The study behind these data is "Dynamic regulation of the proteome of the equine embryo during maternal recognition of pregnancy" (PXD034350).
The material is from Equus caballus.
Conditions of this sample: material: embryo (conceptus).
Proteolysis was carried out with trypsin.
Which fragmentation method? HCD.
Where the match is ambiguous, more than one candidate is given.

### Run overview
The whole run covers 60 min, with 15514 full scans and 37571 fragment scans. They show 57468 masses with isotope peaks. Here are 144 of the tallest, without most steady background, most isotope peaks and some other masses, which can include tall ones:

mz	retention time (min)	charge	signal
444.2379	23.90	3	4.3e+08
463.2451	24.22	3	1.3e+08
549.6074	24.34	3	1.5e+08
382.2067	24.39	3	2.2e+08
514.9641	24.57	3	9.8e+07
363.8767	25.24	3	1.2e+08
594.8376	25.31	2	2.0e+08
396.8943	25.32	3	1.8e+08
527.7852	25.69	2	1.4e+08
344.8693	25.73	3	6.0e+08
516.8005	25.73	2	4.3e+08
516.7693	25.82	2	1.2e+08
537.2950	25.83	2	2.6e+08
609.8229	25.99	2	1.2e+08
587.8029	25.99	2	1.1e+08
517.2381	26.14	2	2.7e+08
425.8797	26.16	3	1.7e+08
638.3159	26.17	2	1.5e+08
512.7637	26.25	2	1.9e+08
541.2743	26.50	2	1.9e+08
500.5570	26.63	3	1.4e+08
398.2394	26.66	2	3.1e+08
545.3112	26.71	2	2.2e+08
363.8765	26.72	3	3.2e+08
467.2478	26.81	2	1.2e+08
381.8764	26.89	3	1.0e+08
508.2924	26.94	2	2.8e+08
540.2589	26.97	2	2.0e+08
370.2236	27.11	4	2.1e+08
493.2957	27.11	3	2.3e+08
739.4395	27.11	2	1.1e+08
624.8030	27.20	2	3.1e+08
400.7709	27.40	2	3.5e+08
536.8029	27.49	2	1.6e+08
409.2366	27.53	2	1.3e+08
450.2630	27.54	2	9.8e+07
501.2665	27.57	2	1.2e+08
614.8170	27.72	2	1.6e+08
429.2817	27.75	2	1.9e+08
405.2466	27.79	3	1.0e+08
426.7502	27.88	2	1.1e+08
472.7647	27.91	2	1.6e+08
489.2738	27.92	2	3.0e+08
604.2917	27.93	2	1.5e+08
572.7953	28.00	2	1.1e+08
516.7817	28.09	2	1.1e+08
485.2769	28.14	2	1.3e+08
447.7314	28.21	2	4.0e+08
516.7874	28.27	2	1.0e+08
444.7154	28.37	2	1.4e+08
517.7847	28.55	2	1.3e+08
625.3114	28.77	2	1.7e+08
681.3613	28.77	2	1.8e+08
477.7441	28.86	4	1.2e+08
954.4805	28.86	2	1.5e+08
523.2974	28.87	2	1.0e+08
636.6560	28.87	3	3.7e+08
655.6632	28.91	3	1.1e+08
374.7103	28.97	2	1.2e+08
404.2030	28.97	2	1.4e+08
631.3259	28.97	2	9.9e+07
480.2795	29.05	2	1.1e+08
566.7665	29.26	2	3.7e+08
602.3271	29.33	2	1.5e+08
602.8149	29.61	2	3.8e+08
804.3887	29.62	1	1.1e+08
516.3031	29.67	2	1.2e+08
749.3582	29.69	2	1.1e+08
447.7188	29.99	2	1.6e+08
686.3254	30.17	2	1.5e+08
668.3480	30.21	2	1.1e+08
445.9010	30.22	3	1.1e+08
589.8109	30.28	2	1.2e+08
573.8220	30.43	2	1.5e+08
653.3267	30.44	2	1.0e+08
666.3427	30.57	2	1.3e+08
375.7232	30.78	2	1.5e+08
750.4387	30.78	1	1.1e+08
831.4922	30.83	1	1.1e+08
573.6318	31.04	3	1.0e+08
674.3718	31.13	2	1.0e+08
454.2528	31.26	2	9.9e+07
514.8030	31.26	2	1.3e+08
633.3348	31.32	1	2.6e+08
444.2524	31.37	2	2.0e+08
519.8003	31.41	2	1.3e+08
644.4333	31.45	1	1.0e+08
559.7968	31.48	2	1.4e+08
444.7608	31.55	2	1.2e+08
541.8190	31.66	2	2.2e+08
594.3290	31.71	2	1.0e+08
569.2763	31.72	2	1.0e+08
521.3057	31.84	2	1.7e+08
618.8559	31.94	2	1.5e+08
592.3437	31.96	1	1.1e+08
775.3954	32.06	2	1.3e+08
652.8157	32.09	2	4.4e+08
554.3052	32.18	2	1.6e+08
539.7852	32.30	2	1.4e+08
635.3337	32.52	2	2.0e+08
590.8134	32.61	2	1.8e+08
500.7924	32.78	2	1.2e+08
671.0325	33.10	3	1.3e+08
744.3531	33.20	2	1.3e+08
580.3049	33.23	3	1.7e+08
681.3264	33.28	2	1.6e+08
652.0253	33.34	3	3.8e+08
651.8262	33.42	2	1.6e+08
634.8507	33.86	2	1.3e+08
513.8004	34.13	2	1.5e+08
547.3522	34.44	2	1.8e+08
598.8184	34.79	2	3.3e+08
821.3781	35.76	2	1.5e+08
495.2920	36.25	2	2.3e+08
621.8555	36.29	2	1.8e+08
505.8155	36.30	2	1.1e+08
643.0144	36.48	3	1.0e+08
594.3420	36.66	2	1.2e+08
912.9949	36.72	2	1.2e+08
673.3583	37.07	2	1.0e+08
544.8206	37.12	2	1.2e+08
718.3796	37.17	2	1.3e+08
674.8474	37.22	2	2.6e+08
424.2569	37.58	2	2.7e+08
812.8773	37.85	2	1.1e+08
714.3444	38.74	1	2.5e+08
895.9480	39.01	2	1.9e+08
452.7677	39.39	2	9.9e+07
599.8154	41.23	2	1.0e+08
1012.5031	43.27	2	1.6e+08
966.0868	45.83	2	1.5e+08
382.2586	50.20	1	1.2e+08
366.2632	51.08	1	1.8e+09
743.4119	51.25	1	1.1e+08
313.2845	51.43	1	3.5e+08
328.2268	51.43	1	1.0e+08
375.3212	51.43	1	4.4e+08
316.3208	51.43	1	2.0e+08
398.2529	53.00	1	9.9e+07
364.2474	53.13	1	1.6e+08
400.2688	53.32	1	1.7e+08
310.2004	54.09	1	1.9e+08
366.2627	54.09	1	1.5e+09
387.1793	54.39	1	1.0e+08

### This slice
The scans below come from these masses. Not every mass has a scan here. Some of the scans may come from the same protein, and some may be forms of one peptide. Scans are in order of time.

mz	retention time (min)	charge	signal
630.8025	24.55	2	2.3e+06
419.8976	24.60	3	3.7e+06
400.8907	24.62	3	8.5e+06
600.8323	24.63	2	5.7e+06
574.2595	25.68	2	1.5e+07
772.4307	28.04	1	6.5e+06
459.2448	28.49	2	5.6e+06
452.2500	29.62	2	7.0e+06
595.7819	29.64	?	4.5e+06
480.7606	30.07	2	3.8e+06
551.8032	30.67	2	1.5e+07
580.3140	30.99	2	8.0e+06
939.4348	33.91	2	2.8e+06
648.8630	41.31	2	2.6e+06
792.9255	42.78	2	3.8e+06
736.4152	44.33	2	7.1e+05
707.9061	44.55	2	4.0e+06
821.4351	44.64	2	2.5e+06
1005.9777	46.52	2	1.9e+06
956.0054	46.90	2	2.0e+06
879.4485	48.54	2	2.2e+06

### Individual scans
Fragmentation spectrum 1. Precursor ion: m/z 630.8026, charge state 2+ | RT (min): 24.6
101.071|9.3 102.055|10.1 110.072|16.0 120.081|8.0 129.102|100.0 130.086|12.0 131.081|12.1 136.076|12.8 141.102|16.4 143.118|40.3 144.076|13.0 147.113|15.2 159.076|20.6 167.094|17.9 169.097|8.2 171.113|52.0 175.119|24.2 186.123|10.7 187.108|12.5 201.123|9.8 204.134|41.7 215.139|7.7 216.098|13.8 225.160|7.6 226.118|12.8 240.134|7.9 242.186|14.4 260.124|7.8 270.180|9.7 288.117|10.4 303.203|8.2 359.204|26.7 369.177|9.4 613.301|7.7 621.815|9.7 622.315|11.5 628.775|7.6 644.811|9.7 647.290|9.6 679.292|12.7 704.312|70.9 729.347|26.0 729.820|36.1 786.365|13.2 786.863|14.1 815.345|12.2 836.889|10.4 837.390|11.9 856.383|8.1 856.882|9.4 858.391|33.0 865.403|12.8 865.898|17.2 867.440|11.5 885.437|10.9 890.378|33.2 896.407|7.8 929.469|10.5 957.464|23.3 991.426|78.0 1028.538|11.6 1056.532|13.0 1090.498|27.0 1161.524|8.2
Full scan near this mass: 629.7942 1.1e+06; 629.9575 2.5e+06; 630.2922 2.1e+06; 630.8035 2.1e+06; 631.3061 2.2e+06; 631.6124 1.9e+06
Interpreted peaks: [(991.426, "y8"), (704.312, "y6"), (171.113, "b2"), (143.118, "a2"), (890.378, "y7"), (1090.498, "y9"), (359.204, "y3"), (175.119, "y1"), (242.186, "a3"), (270.180, "b3"), (647.290, "y5"), (101.071, "immonium Q"), (1161.524, "y10")]
Hits:
1. VAVTE[Carbamidomethyl]GC[Carbamidomethyl]QPSR [0.90]
From: Filamin B (FLNB, A0A5F5PVA4)

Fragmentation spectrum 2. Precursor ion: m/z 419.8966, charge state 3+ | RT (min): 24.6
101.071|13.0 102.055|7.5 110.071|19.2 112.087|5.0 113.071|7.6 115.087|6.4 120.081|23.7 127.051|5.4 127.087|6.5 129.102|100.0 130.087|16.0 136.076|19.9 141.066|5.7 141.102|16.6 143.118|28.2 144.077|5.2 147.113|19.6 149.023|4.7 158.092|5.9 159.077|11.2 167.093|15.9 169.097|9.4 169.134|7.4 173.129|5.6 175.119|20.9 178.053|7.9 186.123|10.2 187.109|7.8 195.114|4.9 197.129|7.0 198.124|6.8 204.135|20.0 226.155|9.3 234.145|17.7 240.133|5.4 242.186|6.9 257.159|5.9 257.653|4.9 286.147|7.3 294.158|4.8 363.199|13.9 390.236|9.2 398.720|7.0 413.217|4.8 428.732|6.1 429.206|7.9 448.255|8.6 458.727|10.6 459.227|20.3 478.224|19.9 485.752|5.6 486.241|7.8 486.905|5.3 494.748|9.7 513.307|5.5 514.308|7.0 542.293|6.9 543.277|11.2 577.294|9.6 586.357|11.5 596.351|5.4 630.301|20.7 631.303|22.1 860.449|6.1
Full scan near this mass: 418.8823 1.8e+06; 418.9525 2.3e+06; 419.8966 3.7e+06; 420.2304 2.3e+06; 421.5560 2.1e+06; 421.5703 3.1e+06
Interpreted peaks: [(129.102, "a1"), (631.303, "y6-NH3"), (175.119, "y1"), (478.224, "y4"), (363.199, "y3"), (577.294, "y5"), (448.255, "b8++"), (429.206, "y8-NH3++"), (102.055, "immonium E"), (542.293, "b10++"), (257.159, "b4++"), (158.092, "y1-NH3"), (513.307, "b4"), (112.087, "immonium R-NH3")]
Hits:
1. [Carbamidomethyl]-VKVEPAVDTSR [0.40]
2. VKVE[Carbamidomethyl]PAVDTSR [0.20]
3. VK[Carbamidomethyl]VEPAVDTSR [0.05]
4. other [0.35]
From: Filamin B (FLNB, A0A5F5PVA4), if the peptide is right

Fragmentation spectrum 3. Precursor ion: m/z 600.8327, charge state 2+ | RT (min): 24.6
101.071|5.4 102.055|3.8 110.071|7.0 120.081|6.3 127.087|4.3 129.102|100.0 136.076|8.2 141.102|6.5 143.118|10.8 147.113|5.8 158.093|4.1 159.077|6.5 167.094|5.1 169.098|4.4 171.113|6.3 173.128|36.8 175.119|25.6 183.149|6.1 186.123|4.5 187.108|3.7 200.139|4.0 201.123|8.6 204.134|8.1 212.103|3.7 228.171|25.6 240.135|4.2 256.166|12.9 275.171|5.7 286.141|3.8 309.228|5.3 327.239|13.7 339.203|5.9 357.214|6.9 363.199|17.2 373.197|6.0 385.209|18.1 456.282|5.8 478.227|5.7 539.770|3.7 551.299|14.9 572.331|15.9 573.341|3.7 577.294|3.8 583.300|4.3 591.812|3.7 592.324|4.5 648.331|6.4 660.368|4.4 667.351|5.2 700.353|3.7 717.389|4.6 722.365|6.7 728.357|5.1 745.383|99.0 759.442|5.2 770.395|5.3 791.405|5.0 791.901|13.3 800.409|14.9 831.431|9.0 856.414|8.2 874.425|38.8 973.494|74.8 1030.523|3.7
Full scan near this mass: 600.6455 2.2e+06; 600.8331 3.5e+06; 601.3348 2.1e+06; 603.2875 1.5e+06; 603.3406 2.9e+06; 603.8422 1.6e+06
Interpreted peaks: [(745.383, "y7"), (973.494, "y9"), (874.425, "y8"), (175.119, "y1"), (228.171, "b2"), (363.199, "y3"), (551.299, "y10++"), (327.239, "b3"), (143.118, "int. AV-CO"), (856.414, "y8-H2O"), (357.214, "int. KVE"), (141.102, "int. PA-CO"), (648.331, "y6"), (171.113, "int. AV"), (373.197, "y7++"), (339.203, "int. KVE-H2O"), (456.282, "b4"), (478.227, "y4"), (309.228, "b3-H2O"), (728.357, "y7-NH3"), (592.324, "precursor-NH3++"), (169.098, "int. PA"), (158.093, "y1-NH3"), (577.294, "y5"), (286.141, "int. AVD"), (102.055, "immonium E")]
Hits:
1. VKVEPAVDTSR [0.99]
From: Filamin B (FLNB, A0A5F5PVA4)

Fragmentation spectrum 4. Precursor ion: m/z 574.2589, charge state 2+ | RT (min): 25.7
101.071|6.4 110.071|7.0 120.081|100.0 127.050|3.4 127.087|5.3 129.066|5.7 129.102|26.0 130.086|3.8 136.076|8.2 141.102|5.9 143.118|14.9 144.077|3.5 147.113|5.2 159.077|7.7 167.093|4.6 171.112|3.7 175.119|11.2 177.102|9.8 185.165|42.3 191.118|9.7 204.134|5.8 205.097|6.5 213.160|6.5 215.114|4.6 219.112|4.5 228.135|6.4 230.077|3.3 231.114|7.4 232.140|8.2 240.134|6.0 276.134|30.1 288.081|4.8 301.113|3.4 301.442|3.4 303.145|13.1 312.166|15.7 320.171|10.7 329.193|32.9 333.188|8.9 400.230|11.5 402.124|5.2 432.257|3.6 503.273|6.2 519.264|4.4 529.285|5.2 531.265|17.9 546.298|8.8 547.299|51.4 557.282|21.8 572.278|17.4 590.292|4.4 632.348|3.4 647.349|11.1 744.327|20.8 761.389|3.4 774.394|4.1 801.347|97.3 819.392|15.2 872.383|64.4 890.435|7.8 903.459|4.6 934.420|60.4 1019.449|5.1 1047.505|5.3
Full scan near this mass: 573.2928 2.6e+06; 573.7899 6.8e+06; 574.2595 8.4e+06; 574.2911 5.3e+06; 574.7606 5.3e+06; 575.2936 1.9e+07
Interpreted peaks: [(801.347, "b8"), (557.282, "y5-NH3"), (175.119, "y1"), (232.140, "y2"), (101.071, "a1"), (129.066, "b1"), (1019.449, "y10"), (215.114, "y2-NH3"), (301.113, "b3")]
Hits:
1. [Carbamidomethyl]-ADGGSERADGR [0.55]
2. AD[Carbamidomethyl]GGSERADGR [0.10]
3. ADGGSE[Carbamidomethyl]RADGR [0.10]
4. ADGGSERAD[Carbamidomethyl]GR [0.05]
5. other [0.20]
From: Proteasome 26S subunit, non-ATPase 12 (PSMD12, F6PY78), if the peptide is right

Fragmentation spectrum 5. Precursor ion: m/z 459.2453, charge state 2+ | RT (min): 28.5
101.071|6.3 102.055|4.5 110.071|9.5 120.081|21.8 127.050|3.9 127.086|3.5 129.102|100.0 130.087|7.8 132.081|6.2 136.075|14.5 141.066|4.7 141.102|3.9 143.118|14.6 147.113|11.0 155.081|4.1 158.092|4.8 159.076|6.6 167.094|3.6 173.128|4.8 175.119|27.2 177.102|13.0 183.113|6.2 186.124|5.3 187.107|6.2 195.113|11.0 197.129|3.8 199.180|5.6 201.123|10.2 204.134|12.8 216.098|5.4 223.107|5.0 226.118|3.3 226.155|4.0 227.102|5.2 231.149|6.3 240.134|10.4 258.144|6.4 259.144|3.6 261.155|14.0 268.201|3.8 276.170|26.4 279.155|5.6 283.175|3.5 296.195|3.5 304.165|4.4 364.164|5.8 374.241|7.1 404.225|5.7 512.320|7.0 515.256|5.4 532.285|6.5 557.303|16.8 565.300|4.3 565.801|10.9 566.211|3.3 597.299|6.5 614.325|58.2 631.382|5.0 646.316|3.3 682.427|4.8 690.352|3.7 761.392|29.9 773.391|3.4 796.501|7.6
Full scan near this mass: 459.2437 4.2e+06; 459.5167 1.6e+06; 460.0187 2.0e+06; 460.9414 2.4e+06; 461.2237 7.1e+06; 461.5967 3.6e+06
Interpreted peaks: [(129.102, "a1"), (614.325, "b6"), (761.392, "y7"), (175.119, "y1"), (276.170, "a2"), (120.081, "immonium F"), (557.303, "y5"), (597.299, "y6-NH3"), (279.155, "y5++"), (515.256, "b5"), (158.092, "y1-NH3"), (102.055, "immonium E"), (304.165, "b2"), (155.081, "int. GP"), (127.086, "int. GP-CO")]
Hits:
1. [Carbamidomethyl]-VFGPGVER [0.85]
2. other [0.15]
From: Filamin B (FLNB, A0A5F5PVA4)

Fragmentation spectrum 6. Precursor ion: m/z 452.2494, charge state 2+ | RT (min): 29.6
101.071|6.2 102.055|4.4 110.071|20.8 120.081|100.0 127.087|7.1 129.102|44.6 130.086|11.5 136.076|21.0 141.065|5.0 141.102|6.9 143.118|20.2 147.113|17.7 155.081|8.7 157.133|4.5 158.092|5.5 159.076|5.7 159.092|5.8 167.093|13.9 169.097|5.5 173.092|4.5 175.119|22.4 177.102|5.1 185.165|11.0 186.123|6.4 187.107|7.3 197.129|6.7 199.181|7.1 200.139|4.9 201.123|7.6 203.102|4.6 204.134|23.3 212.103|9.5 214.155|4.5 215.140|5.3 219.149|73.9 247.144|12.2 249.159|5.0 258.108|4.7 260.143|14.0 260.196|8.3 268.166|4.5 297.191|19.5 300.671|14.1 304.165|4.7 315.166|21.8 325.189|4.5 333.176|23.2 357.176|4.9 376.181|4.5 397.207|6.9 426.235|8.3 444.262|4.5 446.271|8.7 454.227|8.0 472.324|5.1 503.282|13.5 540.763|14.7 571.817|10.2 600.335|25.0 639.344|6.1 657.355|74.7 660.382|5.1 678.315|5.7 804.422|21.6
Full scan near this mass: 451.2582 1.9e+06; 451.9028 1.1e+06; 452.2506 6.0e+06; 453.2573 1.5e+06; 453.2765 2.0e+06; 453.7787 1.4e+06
Interpreted peaks: [(120.081, "immonium F"), (657.355, "y7"), (219.149, "a2"), (129.102, "y1-H2O"), (600.335, "y6"), (204.134, "y2"), (333.176, "y3"), (315.166, "y3-H2O"), (804.422, "y8"), (147.113, "y1"), (300.671, "y6++"), (503.282, "y5"), (247.144, "b2"), (130.086, "y1-NH3"), (212.103, "int. GPG"), (155.081, "int. GP"), (454.227, "int. PGIEG"), (187.107, "y2-NH3"), (127.087, "int. GP-CO"), (397.207, "int. PGIE"), (186.123, "y2-H2O"), (639.344, "y7-H2O"), (357.176, "int. GIEG"), (304.165, "b3"), (325.189, "int. GPGI"), (268.166, "int. PGI"), (102.055, "immonium E")]
Hits:
1. VFGPGIEGK [0.99]
From: Filamin B (FLNB, A0A5F5PVA4)

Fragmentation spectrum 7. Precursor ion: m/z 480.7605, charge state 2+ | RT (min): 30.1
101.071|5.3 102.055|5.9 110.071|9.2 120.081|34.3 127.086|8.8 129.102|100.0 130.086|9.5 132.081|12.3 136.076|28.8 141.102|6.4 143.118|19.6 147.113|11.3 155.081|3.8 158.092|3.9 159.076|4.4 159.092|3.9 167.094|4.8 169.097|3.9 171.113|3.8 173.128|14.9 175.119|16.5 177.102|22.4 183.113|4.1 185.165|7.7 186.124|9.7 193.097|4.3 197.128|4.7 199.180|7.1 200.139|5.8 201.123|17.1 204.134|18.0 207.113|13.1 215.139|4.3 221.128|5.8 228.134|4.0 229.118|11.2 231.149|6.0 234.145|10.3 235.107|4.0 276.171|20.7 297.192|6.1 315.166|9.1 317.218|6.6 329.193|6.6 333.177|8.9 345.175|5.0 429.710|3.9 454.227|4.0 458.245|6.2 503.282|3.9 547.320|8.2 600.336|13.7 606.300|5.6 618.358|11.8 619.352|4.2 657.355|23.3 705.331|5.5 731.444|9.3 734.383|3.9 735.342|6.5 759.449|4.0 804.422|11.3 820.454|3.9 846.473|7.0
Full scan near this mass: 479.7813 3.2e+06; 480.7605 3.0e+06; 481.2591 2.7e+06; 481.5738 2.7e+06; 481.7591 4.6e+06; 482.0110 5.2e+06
Relative to scan 6, the neutral mass is about 57.02 Da heavier. Shared peaks include that scan's y1, y2, y3, y5, y6, y7 and y8.
Interpreted peaks: [(129.102, "a1"), (120.081, "immonium F"), (657.355, "y7"), (276.171, "a2"), (143.118, "int. GI-CO"), (204.134, "y2"), (600.336, "y6"), (147.113, "y1"), (804.422, "y8"), (186.124, "y2-H2O"), (130.086, "y1-NH3"), (315.166, "y3-H2O"), (333.177, "y3"), (127.086, "int. GP-CO"), (102.055, "immonium E"), (454.227, "int. PGIEG"), (503.282, "y5"), (171.113, "int. GI"), (155.081, "int. GP")]
Hits:
1. [Carbamidomethyl]-VFGPGIEGK [0.90]
From: Filamin B (FLNB, A0A5F5PVA4)

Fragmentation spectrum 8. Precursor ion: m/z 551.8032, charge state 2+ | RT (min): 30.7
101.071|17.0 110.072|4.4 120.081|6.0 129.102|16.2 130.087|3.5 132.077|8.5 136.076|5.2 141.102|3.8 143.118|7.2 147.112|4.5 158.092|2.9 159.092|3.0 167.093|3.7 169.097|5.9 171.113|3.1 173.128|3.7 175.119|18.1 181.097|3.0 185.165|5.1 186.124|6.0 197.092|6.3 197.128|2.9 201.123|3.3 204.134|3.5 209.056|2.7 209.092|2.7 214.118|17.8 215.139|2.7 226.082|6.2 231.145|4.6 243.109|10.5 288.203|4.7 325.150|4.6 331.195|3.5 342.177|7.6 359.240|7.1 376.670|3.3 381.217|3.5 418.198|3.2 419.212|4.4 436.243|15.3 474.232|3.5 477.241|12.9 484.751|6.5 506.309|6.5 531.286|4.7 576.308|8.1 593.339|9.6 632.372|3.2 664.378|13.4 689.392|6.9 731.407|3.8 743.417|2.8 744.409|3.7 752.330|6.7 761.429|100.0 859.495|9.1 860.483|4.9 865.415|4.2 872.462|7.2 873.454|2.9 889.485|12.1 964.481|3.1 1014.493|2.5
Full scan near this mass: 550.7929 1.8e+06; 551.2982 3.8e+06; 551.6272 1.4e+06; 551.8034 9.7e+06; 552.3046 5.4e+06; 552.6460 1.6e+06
Interpreted peaks: [(761.429, "y7"), (175.119, "y1"), (214.118, "b2"), (101.071, "immonium Q"), (436.243, "y8-H2O++"), (664.378, "y6"), (889.485, "y8"), (243.109, "int. NQ"), (593.339, "y5"), (576.308, "y5-NH3"), (342.177, "b3"), (872.462, "y8-NH3"), (359.240, "y3"), (506.309, "y4"), (197.092, "b2-NH3"), (120.081, "immonium F"), (186.124, "a2"), (169.097, "int. PA"), (288.203, "y2"), (325.150, "b3-NH3"), (141.102, "int. PA-CO"), (744.409, "y7-NH3"), (474.232, "int. PASFA"), (381.217, "y7++"), (158.092, "y1-NH3"), (743.417, "y7-H2O")]
Hits:
1. VNQPASFAIR [0.99]
From: Filamin B (FLNB, A0A5F5PVA4)

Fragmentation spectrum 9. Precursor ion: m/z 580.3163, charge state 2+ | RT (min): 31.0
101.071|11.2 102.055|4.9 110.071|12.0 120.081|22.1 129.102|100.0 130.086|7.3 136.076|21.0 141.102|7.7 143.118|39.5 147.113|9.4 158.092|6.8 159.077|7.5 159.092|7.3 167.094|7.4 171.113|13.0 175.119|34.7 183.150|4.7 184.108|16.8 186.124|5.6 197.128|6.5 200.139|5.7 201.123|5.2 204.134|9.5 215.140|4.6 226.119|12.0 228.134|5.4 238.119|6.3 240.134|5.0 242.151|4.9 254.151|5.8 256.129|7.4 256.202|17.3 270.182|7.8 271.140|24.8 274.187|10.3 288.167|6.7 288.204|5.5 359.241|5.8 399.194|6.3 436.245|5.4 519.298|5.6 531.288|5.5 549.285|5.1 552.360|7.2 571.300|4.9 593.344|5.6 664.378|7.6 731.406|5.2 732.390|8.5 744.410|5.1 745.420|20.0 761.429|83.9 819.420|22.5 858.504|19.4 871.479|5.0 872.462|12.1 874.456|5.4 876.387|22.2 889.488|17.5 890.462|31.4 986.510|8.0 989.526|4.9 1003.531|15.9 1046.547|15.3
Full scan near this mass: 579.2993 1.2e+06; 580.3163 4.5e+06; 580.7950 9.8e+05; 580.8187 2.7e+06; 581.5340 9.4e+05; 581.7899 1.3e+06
Against scan 8, the neutral mass is about 57.03 Da heavier. Shared peaks include that scan's y1, y2, y3, y5, y6, y7 and y8. Shifted by that mass: scan 8's b2 to 271.140, b3 to 399.194.
Interpreted peaks: [(129.102, "a1"), (761.429, "y7"), (175.119, "y1"), (271.140, "b2"), (120.081, "immonium F"), (889.488, "y8"), (1003.531, "y9"), (872.462, "y8-NH3"), (226.119, "int. QP"), (101.071, "immonium Q"), (986.510, "y9-NH3"), (664.378, "y6"), (159.077, "int. AS"), (256.129, "int. PAS"), (158.092, "y1-NH3"), (288.167, "y5-H2O++"), (238.119, "int. PAS-H2O"), (399.194, "b3"), (359.241, "y3"), (593.344, "y5"), (288.204, "y2"), (436.245, "y8-H2O++"), (744.410, "y7-NH3"), (871.479, "y8-H2O")]
Hits:
1. [Carbamidomethyl]-VNQPASFAIR [0.85]
2. other [0.15]
From: Filamin B (FLNB, A0A5F5PVA4)

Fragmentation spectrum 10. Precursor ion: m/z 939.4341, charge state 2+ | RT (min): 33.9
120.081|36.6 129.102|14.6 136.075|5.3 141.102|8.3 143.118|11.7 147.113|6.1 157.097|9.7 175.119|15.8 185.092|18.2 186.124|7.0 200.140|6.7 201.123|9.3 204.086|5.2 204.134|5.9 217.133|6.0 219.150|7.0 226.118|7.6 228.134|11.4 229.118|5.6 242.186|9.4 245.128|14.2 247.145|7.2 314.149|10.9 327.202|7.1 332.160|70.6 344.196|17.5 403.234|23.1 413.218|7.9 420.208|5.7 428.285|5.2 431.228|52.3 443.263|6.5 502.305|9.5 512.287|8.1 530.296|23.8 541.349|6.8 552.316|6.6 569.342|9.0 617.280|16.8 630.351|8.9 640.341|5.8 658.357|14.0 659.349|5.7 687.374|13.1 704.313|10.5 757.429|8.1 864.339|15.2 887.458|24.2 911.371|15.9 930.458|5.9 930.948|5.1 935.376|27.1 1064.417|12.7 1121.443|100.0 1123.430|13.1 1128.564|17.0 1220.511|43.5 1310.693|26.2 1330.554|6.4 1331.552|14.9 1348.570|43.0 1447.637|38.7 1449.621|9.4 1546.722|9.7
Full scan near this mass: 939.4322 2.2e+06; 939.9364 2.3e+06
Interpreted peaks: [(1121.443, "y10"), (332.160, "b3"), (431.228, "b4"), (1220.511, "y11"), (1348.570, "y12"), (1447.637, "y13"), (120.081, "immonium F"), (935.376, "y8"), (530.296, "b5"), (403.234, "a4"), (185.092, "b2"), (344.196, "int. PFV"), (617.280, "y5"), (175.119, "y1"), (864.339, "y7"), (1331.552, "y12-NH3"), (245.128, "int. PF"), (658.357, "b6"), (1064.417, "y9"), (228.134, "int. VQ"), (314.149, "b3-H2O"), (704.313, "y6"), (157.097, "a2"), (502.305, "a5"), (757.429, "b7"), (512.287, "b5-H2O"), (413.218, "b4-H2O"), (247.145, "int. FV"), (327.202, "int. VVQ"), (219.150, "int. FV-CO"), (200.140, "int. VQ-CO"), (443.263, "int. PFVV"), (1330.554, "y12-H2O"), (217.133, "int. PF-CO"), (640.341, "b6-H2O")]
Hits:
1. SPFVVQVGEAC[Carbamidomethyl]SPNAC[Carbamidomethyl]R [0.99]
From: Filamin B (FLNB, A0A5F5PVA4)

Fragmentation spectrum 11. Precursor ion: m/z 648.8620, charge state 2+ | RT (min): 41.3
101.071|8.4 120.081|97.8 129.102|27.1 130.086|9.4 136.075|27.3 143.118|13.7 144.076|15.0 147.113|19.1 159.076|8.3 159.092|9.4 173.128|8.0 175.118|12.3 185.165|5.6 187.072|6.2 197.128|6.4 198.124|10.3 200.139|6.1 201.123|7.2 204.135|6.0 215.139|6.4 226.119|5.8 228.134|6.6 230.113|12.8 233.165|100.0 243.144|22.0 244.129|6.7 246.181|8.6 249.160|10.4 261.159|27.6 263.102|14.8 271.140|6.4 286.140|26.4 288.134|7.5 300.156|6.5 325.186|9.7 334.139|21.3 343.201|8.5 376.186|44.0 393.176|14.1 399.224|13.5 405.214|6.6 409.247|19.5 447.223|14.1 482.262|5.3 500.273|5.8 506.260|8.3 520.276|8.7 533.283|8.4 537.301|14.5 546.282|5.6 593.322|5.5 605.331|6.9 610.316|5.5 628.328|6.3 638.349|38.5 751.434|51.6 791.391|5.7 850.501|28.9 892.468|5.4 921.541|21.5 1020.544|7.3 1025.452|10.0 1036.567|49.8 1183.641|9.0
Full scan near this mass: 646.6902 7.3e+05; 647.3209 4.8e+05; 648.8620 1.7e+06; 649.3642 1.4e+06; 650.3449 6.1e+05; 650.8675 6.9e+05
Interpreted peaks: [(233.165, "a2"), (120.081, "immonium F"), (751.434, "y6"), (1036.567, "y9"), (376.186, "b3"), (638.349, "y5"), (850.501, "y7"), (261.159, "b2"), (136.075, "immonium Y"), (129.102, "y1-H2O"), (286.140, "int. DAV"), (921.541, "y8"), (334.139, "int. FDA"), (409.247, "y3"), (147.113, "y1"), (263.102, "int. FD"), (537.301, "y4"), (447.223, "b4"), (393.176, "int. TQY"), (399.224, "int. DAVL"), (230.113, "int. TQ"), (130.086, "y1-NH3"), (1183.641, "y10"), (520.276, "y4-NH3"), (246.181, "y2"), (101.071, "immonium Q"), (506.260, "int. LTQY"), (159.076, "int. DA-CO"), (215.139, "int. LT"), (197.128, "int. LT-H2O"), (187.072, "int. DA")]
Hits:
1. LFDAVLTQYVK [0.99]
From: Tetratricopeptide repeat protein 38 (TTC38, A0A9L0R623)

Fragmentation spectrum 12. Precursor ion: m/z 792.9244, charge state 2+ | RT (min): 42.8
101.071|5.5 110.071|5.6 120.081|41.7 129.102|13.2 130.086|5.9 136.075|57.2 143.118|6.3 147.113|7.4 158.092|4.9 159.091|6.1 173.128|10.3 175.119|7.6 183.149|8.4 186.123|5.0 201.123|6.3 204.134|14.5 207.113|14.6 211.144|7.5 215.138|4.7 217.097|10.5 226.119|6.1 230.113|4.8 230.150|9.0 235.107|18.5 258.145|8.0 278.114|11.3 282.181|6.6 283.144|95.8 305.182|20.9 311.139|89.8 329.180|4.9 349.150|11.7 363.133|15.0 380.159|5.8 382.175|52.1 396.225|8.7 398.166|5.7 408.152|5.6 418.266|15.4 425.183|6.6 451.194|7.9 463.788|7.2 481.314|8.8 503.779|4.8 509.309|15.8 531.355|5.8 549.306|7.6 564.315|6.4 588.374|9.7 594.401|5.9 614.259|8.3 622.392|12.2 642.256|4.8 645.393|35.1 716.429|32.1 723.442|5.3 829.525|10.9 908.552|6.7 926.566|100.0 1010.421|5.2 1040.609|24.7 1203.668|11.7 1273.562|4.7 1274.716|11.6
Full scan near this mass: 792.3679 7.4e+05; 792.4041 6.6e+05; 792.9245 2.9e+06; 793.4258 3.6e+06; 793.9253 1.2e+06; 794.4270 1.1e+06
Interpreted peaks: [(926.566, "y10"), (283.144, "a2"), (311.139, "b2"), (136.075, "immonium Y"), (382.175, "b3"), (120.081, "immonium F"), (645.393, "y7"), (716.429, "y8"), (1040.609, "y11"), (305.182, "y3"), (235.107, "int. YA"), (509.309, "int. PLAGGL"), (418.266, "y4"), (207.113, "int. YA-CO"), (204.134, "y2"), (129.102, "y1-H2O"), (1203.668, "y12"), (349.150, "int. AYN"), (1274.716, "y13"), (278.114, "int. YN"), (588.374, "y6"), (396.225, "int. NPLA"), (183.149, "int. PL-CO"), (211.144, "int. PL"), (147.113, "y1"), (463.788, "y10++"), (908.552, "y10-H2O"), (282.181, "int. PLA"), (130.086, "y1-NH3"), (531.355, "y5"), (186.123, "y2-H2O"), (642.256, "b5-NH3"), (215.138, "int. LT")]
Hits:
1. FYAYNPLAGGLLTGK [0.99]
From: NADP-dependent oxidoreductase domain-containing protein (F7C0U4)

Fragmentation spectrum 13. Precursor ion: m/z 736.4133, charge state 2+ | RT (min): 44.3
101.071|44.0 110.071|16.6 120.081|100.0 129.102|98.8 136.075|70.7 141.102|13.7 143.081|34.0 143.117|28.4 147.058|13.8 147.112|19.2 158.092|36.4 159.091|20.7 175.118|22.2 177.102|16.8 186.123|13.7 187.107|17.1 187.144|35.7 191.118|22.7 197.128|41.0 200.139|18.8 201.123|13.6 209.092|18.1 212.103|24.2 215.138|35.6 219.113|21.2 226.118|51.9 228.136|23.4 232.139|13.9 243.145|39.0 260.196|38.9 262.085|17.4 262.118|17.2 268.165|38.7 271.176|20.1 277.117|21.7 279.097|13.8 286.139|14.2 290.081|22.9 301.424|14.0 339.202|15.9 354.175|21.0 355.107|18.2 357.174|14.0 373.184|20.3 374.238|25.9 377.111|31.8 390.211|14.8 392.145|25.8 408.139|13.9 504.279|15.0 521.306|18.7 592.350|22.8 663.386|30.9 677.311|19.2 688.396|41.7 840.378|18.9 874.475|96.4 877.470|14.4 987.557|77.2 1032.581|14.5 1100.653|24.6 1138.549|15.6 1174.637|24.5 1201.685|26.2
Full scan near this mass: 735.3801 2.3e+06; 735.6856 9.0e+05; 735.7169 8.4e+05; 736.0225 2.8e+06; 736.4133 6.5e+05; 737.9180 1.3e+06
Interpreted peaks: [(874.475, "y6"), (987.557, "y7"), (101.071, "immonium Q"), (688.396, "y5"), (243.145, "a3"), (158.092, "y1-NH3"), (143.081, "b2"), (1201.685, "y9"), (1100.653, "y8"), (592.350, "y9-H2O++"), (175.118, "y1"), (354.175, "b4-H2O"), (159.091, "immonium W"), (271.176, "y2-NH3")]
Hits:
1. AAQTLLWTE[Carbamidomethyl]LIR [0.70]
2. other [0.30]
From: NADH dehydrogenase [ubiquinone] iron-sulfur protein 8, mitochondrial (NDUFS8, A0A9L0TR49), if the peptide is right

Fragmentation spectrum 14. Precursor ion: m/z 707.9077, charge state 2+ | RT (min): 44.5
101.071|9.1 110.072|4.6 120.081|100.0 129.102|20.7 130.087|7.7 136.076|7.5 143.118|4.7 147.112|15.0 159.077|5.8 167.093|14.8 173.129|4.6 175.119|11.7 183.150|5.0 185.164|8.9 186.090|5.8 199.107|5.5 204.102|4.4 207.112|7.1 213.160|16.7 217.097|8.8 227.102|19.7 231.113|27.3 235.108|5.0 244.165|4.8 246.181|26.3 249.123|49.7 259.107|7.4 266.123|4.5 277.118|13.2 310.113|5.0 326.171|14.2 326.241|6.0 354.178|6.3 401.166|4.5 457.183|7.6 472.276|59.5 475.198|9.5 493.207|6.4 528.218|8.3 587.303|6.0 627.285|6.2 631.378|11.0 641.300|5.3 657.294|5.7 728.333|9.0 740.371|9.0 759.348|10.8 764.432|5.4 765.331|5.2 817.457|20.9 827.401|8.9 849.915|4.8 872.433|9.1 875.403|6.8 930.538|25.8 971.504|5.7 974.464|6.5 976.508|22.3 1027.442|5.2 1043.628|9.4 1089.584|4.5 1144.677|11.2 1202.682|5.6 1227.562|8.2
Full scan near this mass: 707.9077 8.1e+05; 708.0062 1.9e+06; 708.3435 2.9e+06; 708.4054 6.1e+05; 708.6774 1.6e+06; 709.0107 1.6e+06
Interpreted peaks: [(930.538, "y7"), (817.457, "y6"), (175.119, "y1"), (1144.677, "y9"), (631.378, "y5"), (1043.628, "y8"), (101.071, "immonium Q"), (354.178, "b4-H2O")]
Hits:
1. AAQTLLWTELIR [0.90]
From: NADH dehydrogenase [ubiquinone] iron-sulfur protein 8, mitochondrial (NDUFS8, A0A9L0TR49)

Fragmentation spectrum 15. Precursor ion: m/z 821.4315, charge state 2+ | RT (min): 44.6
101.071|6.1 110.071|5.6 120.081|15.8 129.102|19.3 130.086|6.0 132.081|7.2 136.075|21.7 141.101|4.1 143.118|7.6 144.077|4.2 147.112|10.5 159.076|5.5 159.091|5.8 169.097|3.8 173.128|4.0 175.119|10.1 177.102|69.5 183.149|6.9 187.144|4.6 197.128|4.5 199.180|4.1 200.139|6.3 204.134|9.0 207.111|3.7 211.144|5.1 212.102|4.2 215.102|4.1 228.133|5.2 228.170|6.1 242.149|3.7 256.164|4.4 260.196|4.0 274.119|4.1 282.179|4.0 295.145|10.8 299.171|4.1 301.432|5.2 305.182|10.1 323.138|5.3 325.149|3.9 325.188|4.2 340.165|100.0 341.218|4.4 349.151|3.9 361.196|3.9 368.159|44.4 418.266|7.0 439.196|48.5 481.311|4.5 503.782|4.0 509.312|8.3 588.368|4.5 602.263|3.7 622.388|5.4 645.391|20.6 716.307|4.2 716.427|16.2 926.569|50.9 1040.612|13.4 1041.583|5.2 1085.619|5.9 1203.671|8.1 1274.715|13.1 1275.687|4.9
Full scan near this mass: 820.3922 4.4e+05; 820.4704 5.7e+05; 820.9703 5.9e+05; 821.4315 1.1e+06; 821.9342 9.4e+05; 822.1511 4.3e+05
Against scan 12, the neutral mass is about 57.01 Da heavier. Shared peaks include scan 12's y4, y6, y7, y8, y10, y11, y12 and y13. Moved by the same mass: that scan's b2 to 368.159, b3 to 439.196.
Interpreted peaks: [(340.165, "a2"), (177.102, "a1"), (926.569, "y10"), (439.196, "b3"), (368.159, "b2"), (136.075, "immonium Y"), (645.391, "y7"), (129.102, "y1-H2O"), (716.427, "y8"), (120.081, "immonium F"), (1040.612, "y11"), (1274.715, "y13"), (147.112, "y1"), (305.182, "y3"), (204.134, "y2"), (1203.671, "y12"), (418.266, "y4"), (183.149, "int. PL-CO"), (130.086, "y1-NH3"), (159.076, "int. TG"), (228.133, "int. GGL"), (211.144, "int. PL"), (588.368, "y6"), (341.218, "int. GGLL"), (716.307, "b5"), (325.188, "int. NPL"), (212.102, "int. NP"), (299.171, "int. LAGG"), (282.179, "int. PLA"), (349.151, "int. AYN"), (602.263, "b4"), (242.149, "int. LAG")]
Hits:
1. [Carbamidomethyl]-FYAYNPLAGGLLTGK [0.70]
2. other [0.30]
From: NADP-dependent oxidoreductase domain-containing protein (F7C0U4), if the peptide is right

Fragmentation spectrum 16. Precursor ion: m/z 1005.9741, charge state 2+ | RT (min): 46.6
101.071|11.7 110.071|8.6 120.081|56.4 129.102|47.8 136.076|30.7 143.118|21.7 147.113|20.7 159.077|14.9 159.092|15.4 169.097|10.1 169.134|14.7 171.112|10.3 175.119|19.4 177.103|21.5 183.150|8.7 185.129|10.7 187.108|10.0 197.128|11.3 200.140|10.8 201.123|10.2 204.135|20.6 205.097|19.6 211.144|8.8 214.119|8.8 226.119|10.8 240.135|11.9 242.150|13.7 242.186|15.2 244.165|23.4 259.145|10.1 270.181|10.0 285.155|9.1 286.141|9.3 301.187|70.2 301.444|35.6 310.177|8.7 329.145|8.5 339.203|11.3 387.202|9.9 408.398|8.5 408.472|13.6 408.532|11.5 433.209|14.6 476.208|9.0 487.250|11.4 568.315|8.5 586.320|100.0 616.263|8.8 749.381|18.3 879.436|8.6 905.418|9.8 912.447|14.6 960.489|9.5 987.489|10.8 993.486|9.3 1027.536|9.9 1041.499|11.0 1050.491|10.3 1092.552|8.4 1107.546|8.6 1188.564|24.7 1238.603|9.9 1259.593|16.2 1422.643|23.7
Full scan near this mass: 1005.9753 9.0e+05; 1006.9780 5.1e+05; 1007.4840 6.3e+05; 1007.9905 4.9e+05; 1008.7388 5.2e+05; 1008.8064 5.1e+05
Interpreted peaks: [(586.320, "y6"), (301.187, "y3"), (120.081, "immonium F"), (129.102, "y1-H2O"), (136.076, "immonium Y"), (1188.564, "y10"), (1422.643, "y12"), (177.103, "a2"), (147.113, "y1"), (204.135, "y2"), (205.097, "b2"), (749.381, "y7"), (1259.593, "y11"), (912.447, "y8"), (433.209, "b4"), (1041.499, "y9"), (187.108, "y2-NH3"), (286.141, "int. LDG"), (568.315, "y6-H2O")]
Hits:
1. GFLDGVYAFEYYPSTPGK [0.99]
From: Filamin B (FLNB, A0A5F5PVA4)

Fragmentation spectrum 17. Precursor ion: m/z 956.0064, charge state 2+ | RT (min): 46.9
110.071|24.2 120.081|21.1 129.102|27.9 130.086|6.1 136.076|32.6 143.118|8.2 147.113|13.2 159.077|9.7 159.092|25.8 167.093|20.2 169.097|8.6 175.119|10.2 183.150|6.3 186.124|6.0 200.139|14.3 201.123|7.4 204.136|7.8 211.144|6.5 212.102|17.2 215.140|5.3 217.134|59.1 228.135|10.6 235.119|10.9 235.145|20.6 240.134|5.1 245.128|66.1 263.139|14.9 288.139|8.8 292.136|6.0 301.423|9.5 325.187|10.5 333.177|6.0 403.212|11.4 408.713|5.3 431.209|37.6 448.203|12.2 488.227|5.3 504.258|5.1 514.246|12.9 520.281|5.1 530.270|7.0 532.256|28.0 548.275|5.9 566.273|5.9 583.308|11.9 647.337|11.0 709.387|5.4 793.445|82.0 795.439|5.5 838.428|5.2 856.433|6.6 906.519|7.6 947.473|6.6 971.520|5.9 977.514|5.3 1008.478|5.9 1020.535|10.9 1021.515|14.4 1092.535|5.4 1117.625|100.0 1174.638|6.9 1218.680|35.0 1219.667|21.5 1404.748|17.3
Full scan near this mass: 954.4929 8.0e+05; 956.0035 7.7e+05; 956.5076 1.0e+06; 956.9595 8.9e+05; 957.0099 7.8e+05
Interpreted peaks: [(1117.625, "y10"), (793.445, "y7"), (245.128, "b2-H2O"), (431.209, "int. PFW"), (1218.680, "y11"), (136.076, "immonium Y"), (532.256, "int. PFWT"), (129.102, "y1-H2O"), (159.092, "immonium W"), (120.081, "immonium F"), (235.145, "a2"), (1404.748, "y12"), (212.102, "int. PN"), (263.139, "b2"), (200.139, "int. NI-CO"), (147.113, "y1"), (583.308, "y5"), (647.337, "int. PLSSYV"), (228.135, "int. NI"), (325.187, "int. PNI"), (201.123, "int. LS"), (211.144, "int. IP"), (183.150, "int. IP-CO"), (130.086, "y1-NH3"), (548.275, "int. PLSSY")]
Hits:
1. VYPFWTPNIPLSSYVK [0.99]
From: Tetratricopeptide repeat protein 38 (TTC38, A0A9L0R623)

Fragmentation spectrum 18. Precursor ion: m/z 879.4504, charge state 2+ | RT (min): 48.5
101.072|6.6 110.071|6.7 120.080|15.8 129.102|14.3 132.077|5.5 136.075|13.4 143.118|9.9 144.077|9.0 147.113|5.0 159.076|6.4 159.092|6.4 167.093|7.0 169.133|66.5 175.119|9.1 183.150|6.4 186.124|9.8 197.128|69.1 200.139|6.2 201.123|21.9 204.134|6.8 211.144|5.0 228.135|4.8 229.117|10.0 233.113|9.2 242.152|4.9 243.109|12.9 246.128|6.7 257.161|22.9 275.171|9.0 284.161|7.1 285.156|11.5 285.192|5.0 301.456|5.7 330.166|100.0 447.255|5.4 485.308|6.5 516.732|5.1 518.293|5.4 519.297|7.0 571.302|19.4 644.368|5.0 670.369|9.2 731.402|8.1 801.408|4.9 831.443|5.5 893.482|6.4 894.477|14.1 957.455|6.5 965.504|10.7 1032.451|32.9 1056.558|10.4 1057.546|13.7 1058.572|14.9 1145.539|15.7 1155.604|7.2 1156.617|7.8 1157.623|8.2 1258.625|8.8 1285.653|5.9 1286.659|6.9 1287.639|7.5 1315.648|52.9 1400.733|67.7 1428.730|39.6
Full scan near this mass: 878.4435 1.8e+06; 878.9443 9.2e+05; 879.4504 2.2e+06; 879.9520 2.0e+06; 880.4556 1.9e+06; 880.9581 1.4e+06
Interpreted peaks: [(330.166, "y3"), (1400.733, "a12"), (1315.648, "b11"), (1428.730, "b12"), (1032.451, "b8"), (571.302, "b4"), (1145.539, "b9"), (233.113, "y2"), (670.369, "b5"), (1258.625, "b10"), (159.092, "immonium W"), (516.732, "b8++")]
Hits:
1. RLWDVSC[Carbamidomethyl]DLLGIPVD [0.99]
From: NADP-retinol dehydrogenase (RDH11, A0A5F5Q0A4)

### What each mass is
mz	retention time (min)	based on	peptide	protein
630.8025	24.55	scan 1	VAVTE[Carbamidomethyl]GC[Carbamidomethyl]QPSR	FLNB
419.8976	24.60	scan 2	[Carbamidomethyl]-VKVEPAVDTSR (only a guess)	FLNB, if the peptide is right
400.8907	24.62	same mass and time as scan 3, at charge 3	VKVEPAVDTSR	FLNB
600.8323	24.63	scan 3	VKVEPAVDTSR	FLNB
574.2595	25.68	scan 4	[Carbamidomethyl]-ADGGSERADGR (uncertain)	PSMD12, if the peptide is right
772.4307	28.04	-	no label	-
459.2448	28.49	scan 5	[Carbamidomethyl]-VFGPGVER	FLNB
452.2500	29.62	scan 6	VFGPGIEGK	FLNB
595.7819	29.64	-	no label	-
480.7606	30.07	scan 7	[Carbamidomethyl]-VFGPGIEGK	FLNB
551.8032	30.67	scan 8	VNQPASFAIR	FLNB
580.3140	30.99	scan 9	[Carbamidomethyl]-VNQPASFAIR	FLNB
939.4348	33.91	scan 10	SPFVVQVGEAC[Carbamidomethyl]SPNAC[Carbamidomethyl]R	FLNB
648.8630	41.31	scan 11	LFDAVLTQYVK	TTC38
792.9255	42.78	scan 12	FYAYNPLAGGLLTGK	NADP-dependent oxidoreductase domain-containing protein (F7C0U4)
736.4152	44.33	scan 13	AAQTLLWTE[Carbamidomethyl]LIR (uncertain)	NDUFS8, if the peptide is right
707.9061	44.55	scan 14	AAQTLLWTELIR	NDUFS8
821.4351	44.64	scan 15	[Carbamidomethyl]-FYAYNPLAGGLLTGK (uncertain)	NADP-dependent oxidoreductase domain-containing protein (F7C0U4), if the peptide is right
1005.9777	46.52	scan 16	GFLDGVYAFEYYPSTPGK	FLNB
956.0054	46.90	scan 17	VYPFWTPNIPLSSYVK	TTC38
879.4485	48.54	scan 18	RLWDVSC[Carbamidomethyl]DLLGIPVD	RDH11

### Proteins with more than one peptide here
- Scans 1, 3, 5, 6, 7, 8, 9, 10 and 16: 7 peptides of Filamin B (FLNB, A0A5F5PVA4). These scans cover residues 440-456, 505-522, 747-754, 1220-1230, 1233-1241, 1320-1330 and 2333-2342 of its 2633 residues. Scan 2 may belong here too.
- Scans 11 and 17: 2 peptides of Tetratricopeptide repeat protein 38 (TTC38, A0A9L0R623). These scans cover residues 30-40 and 168-183 of its 483 residues.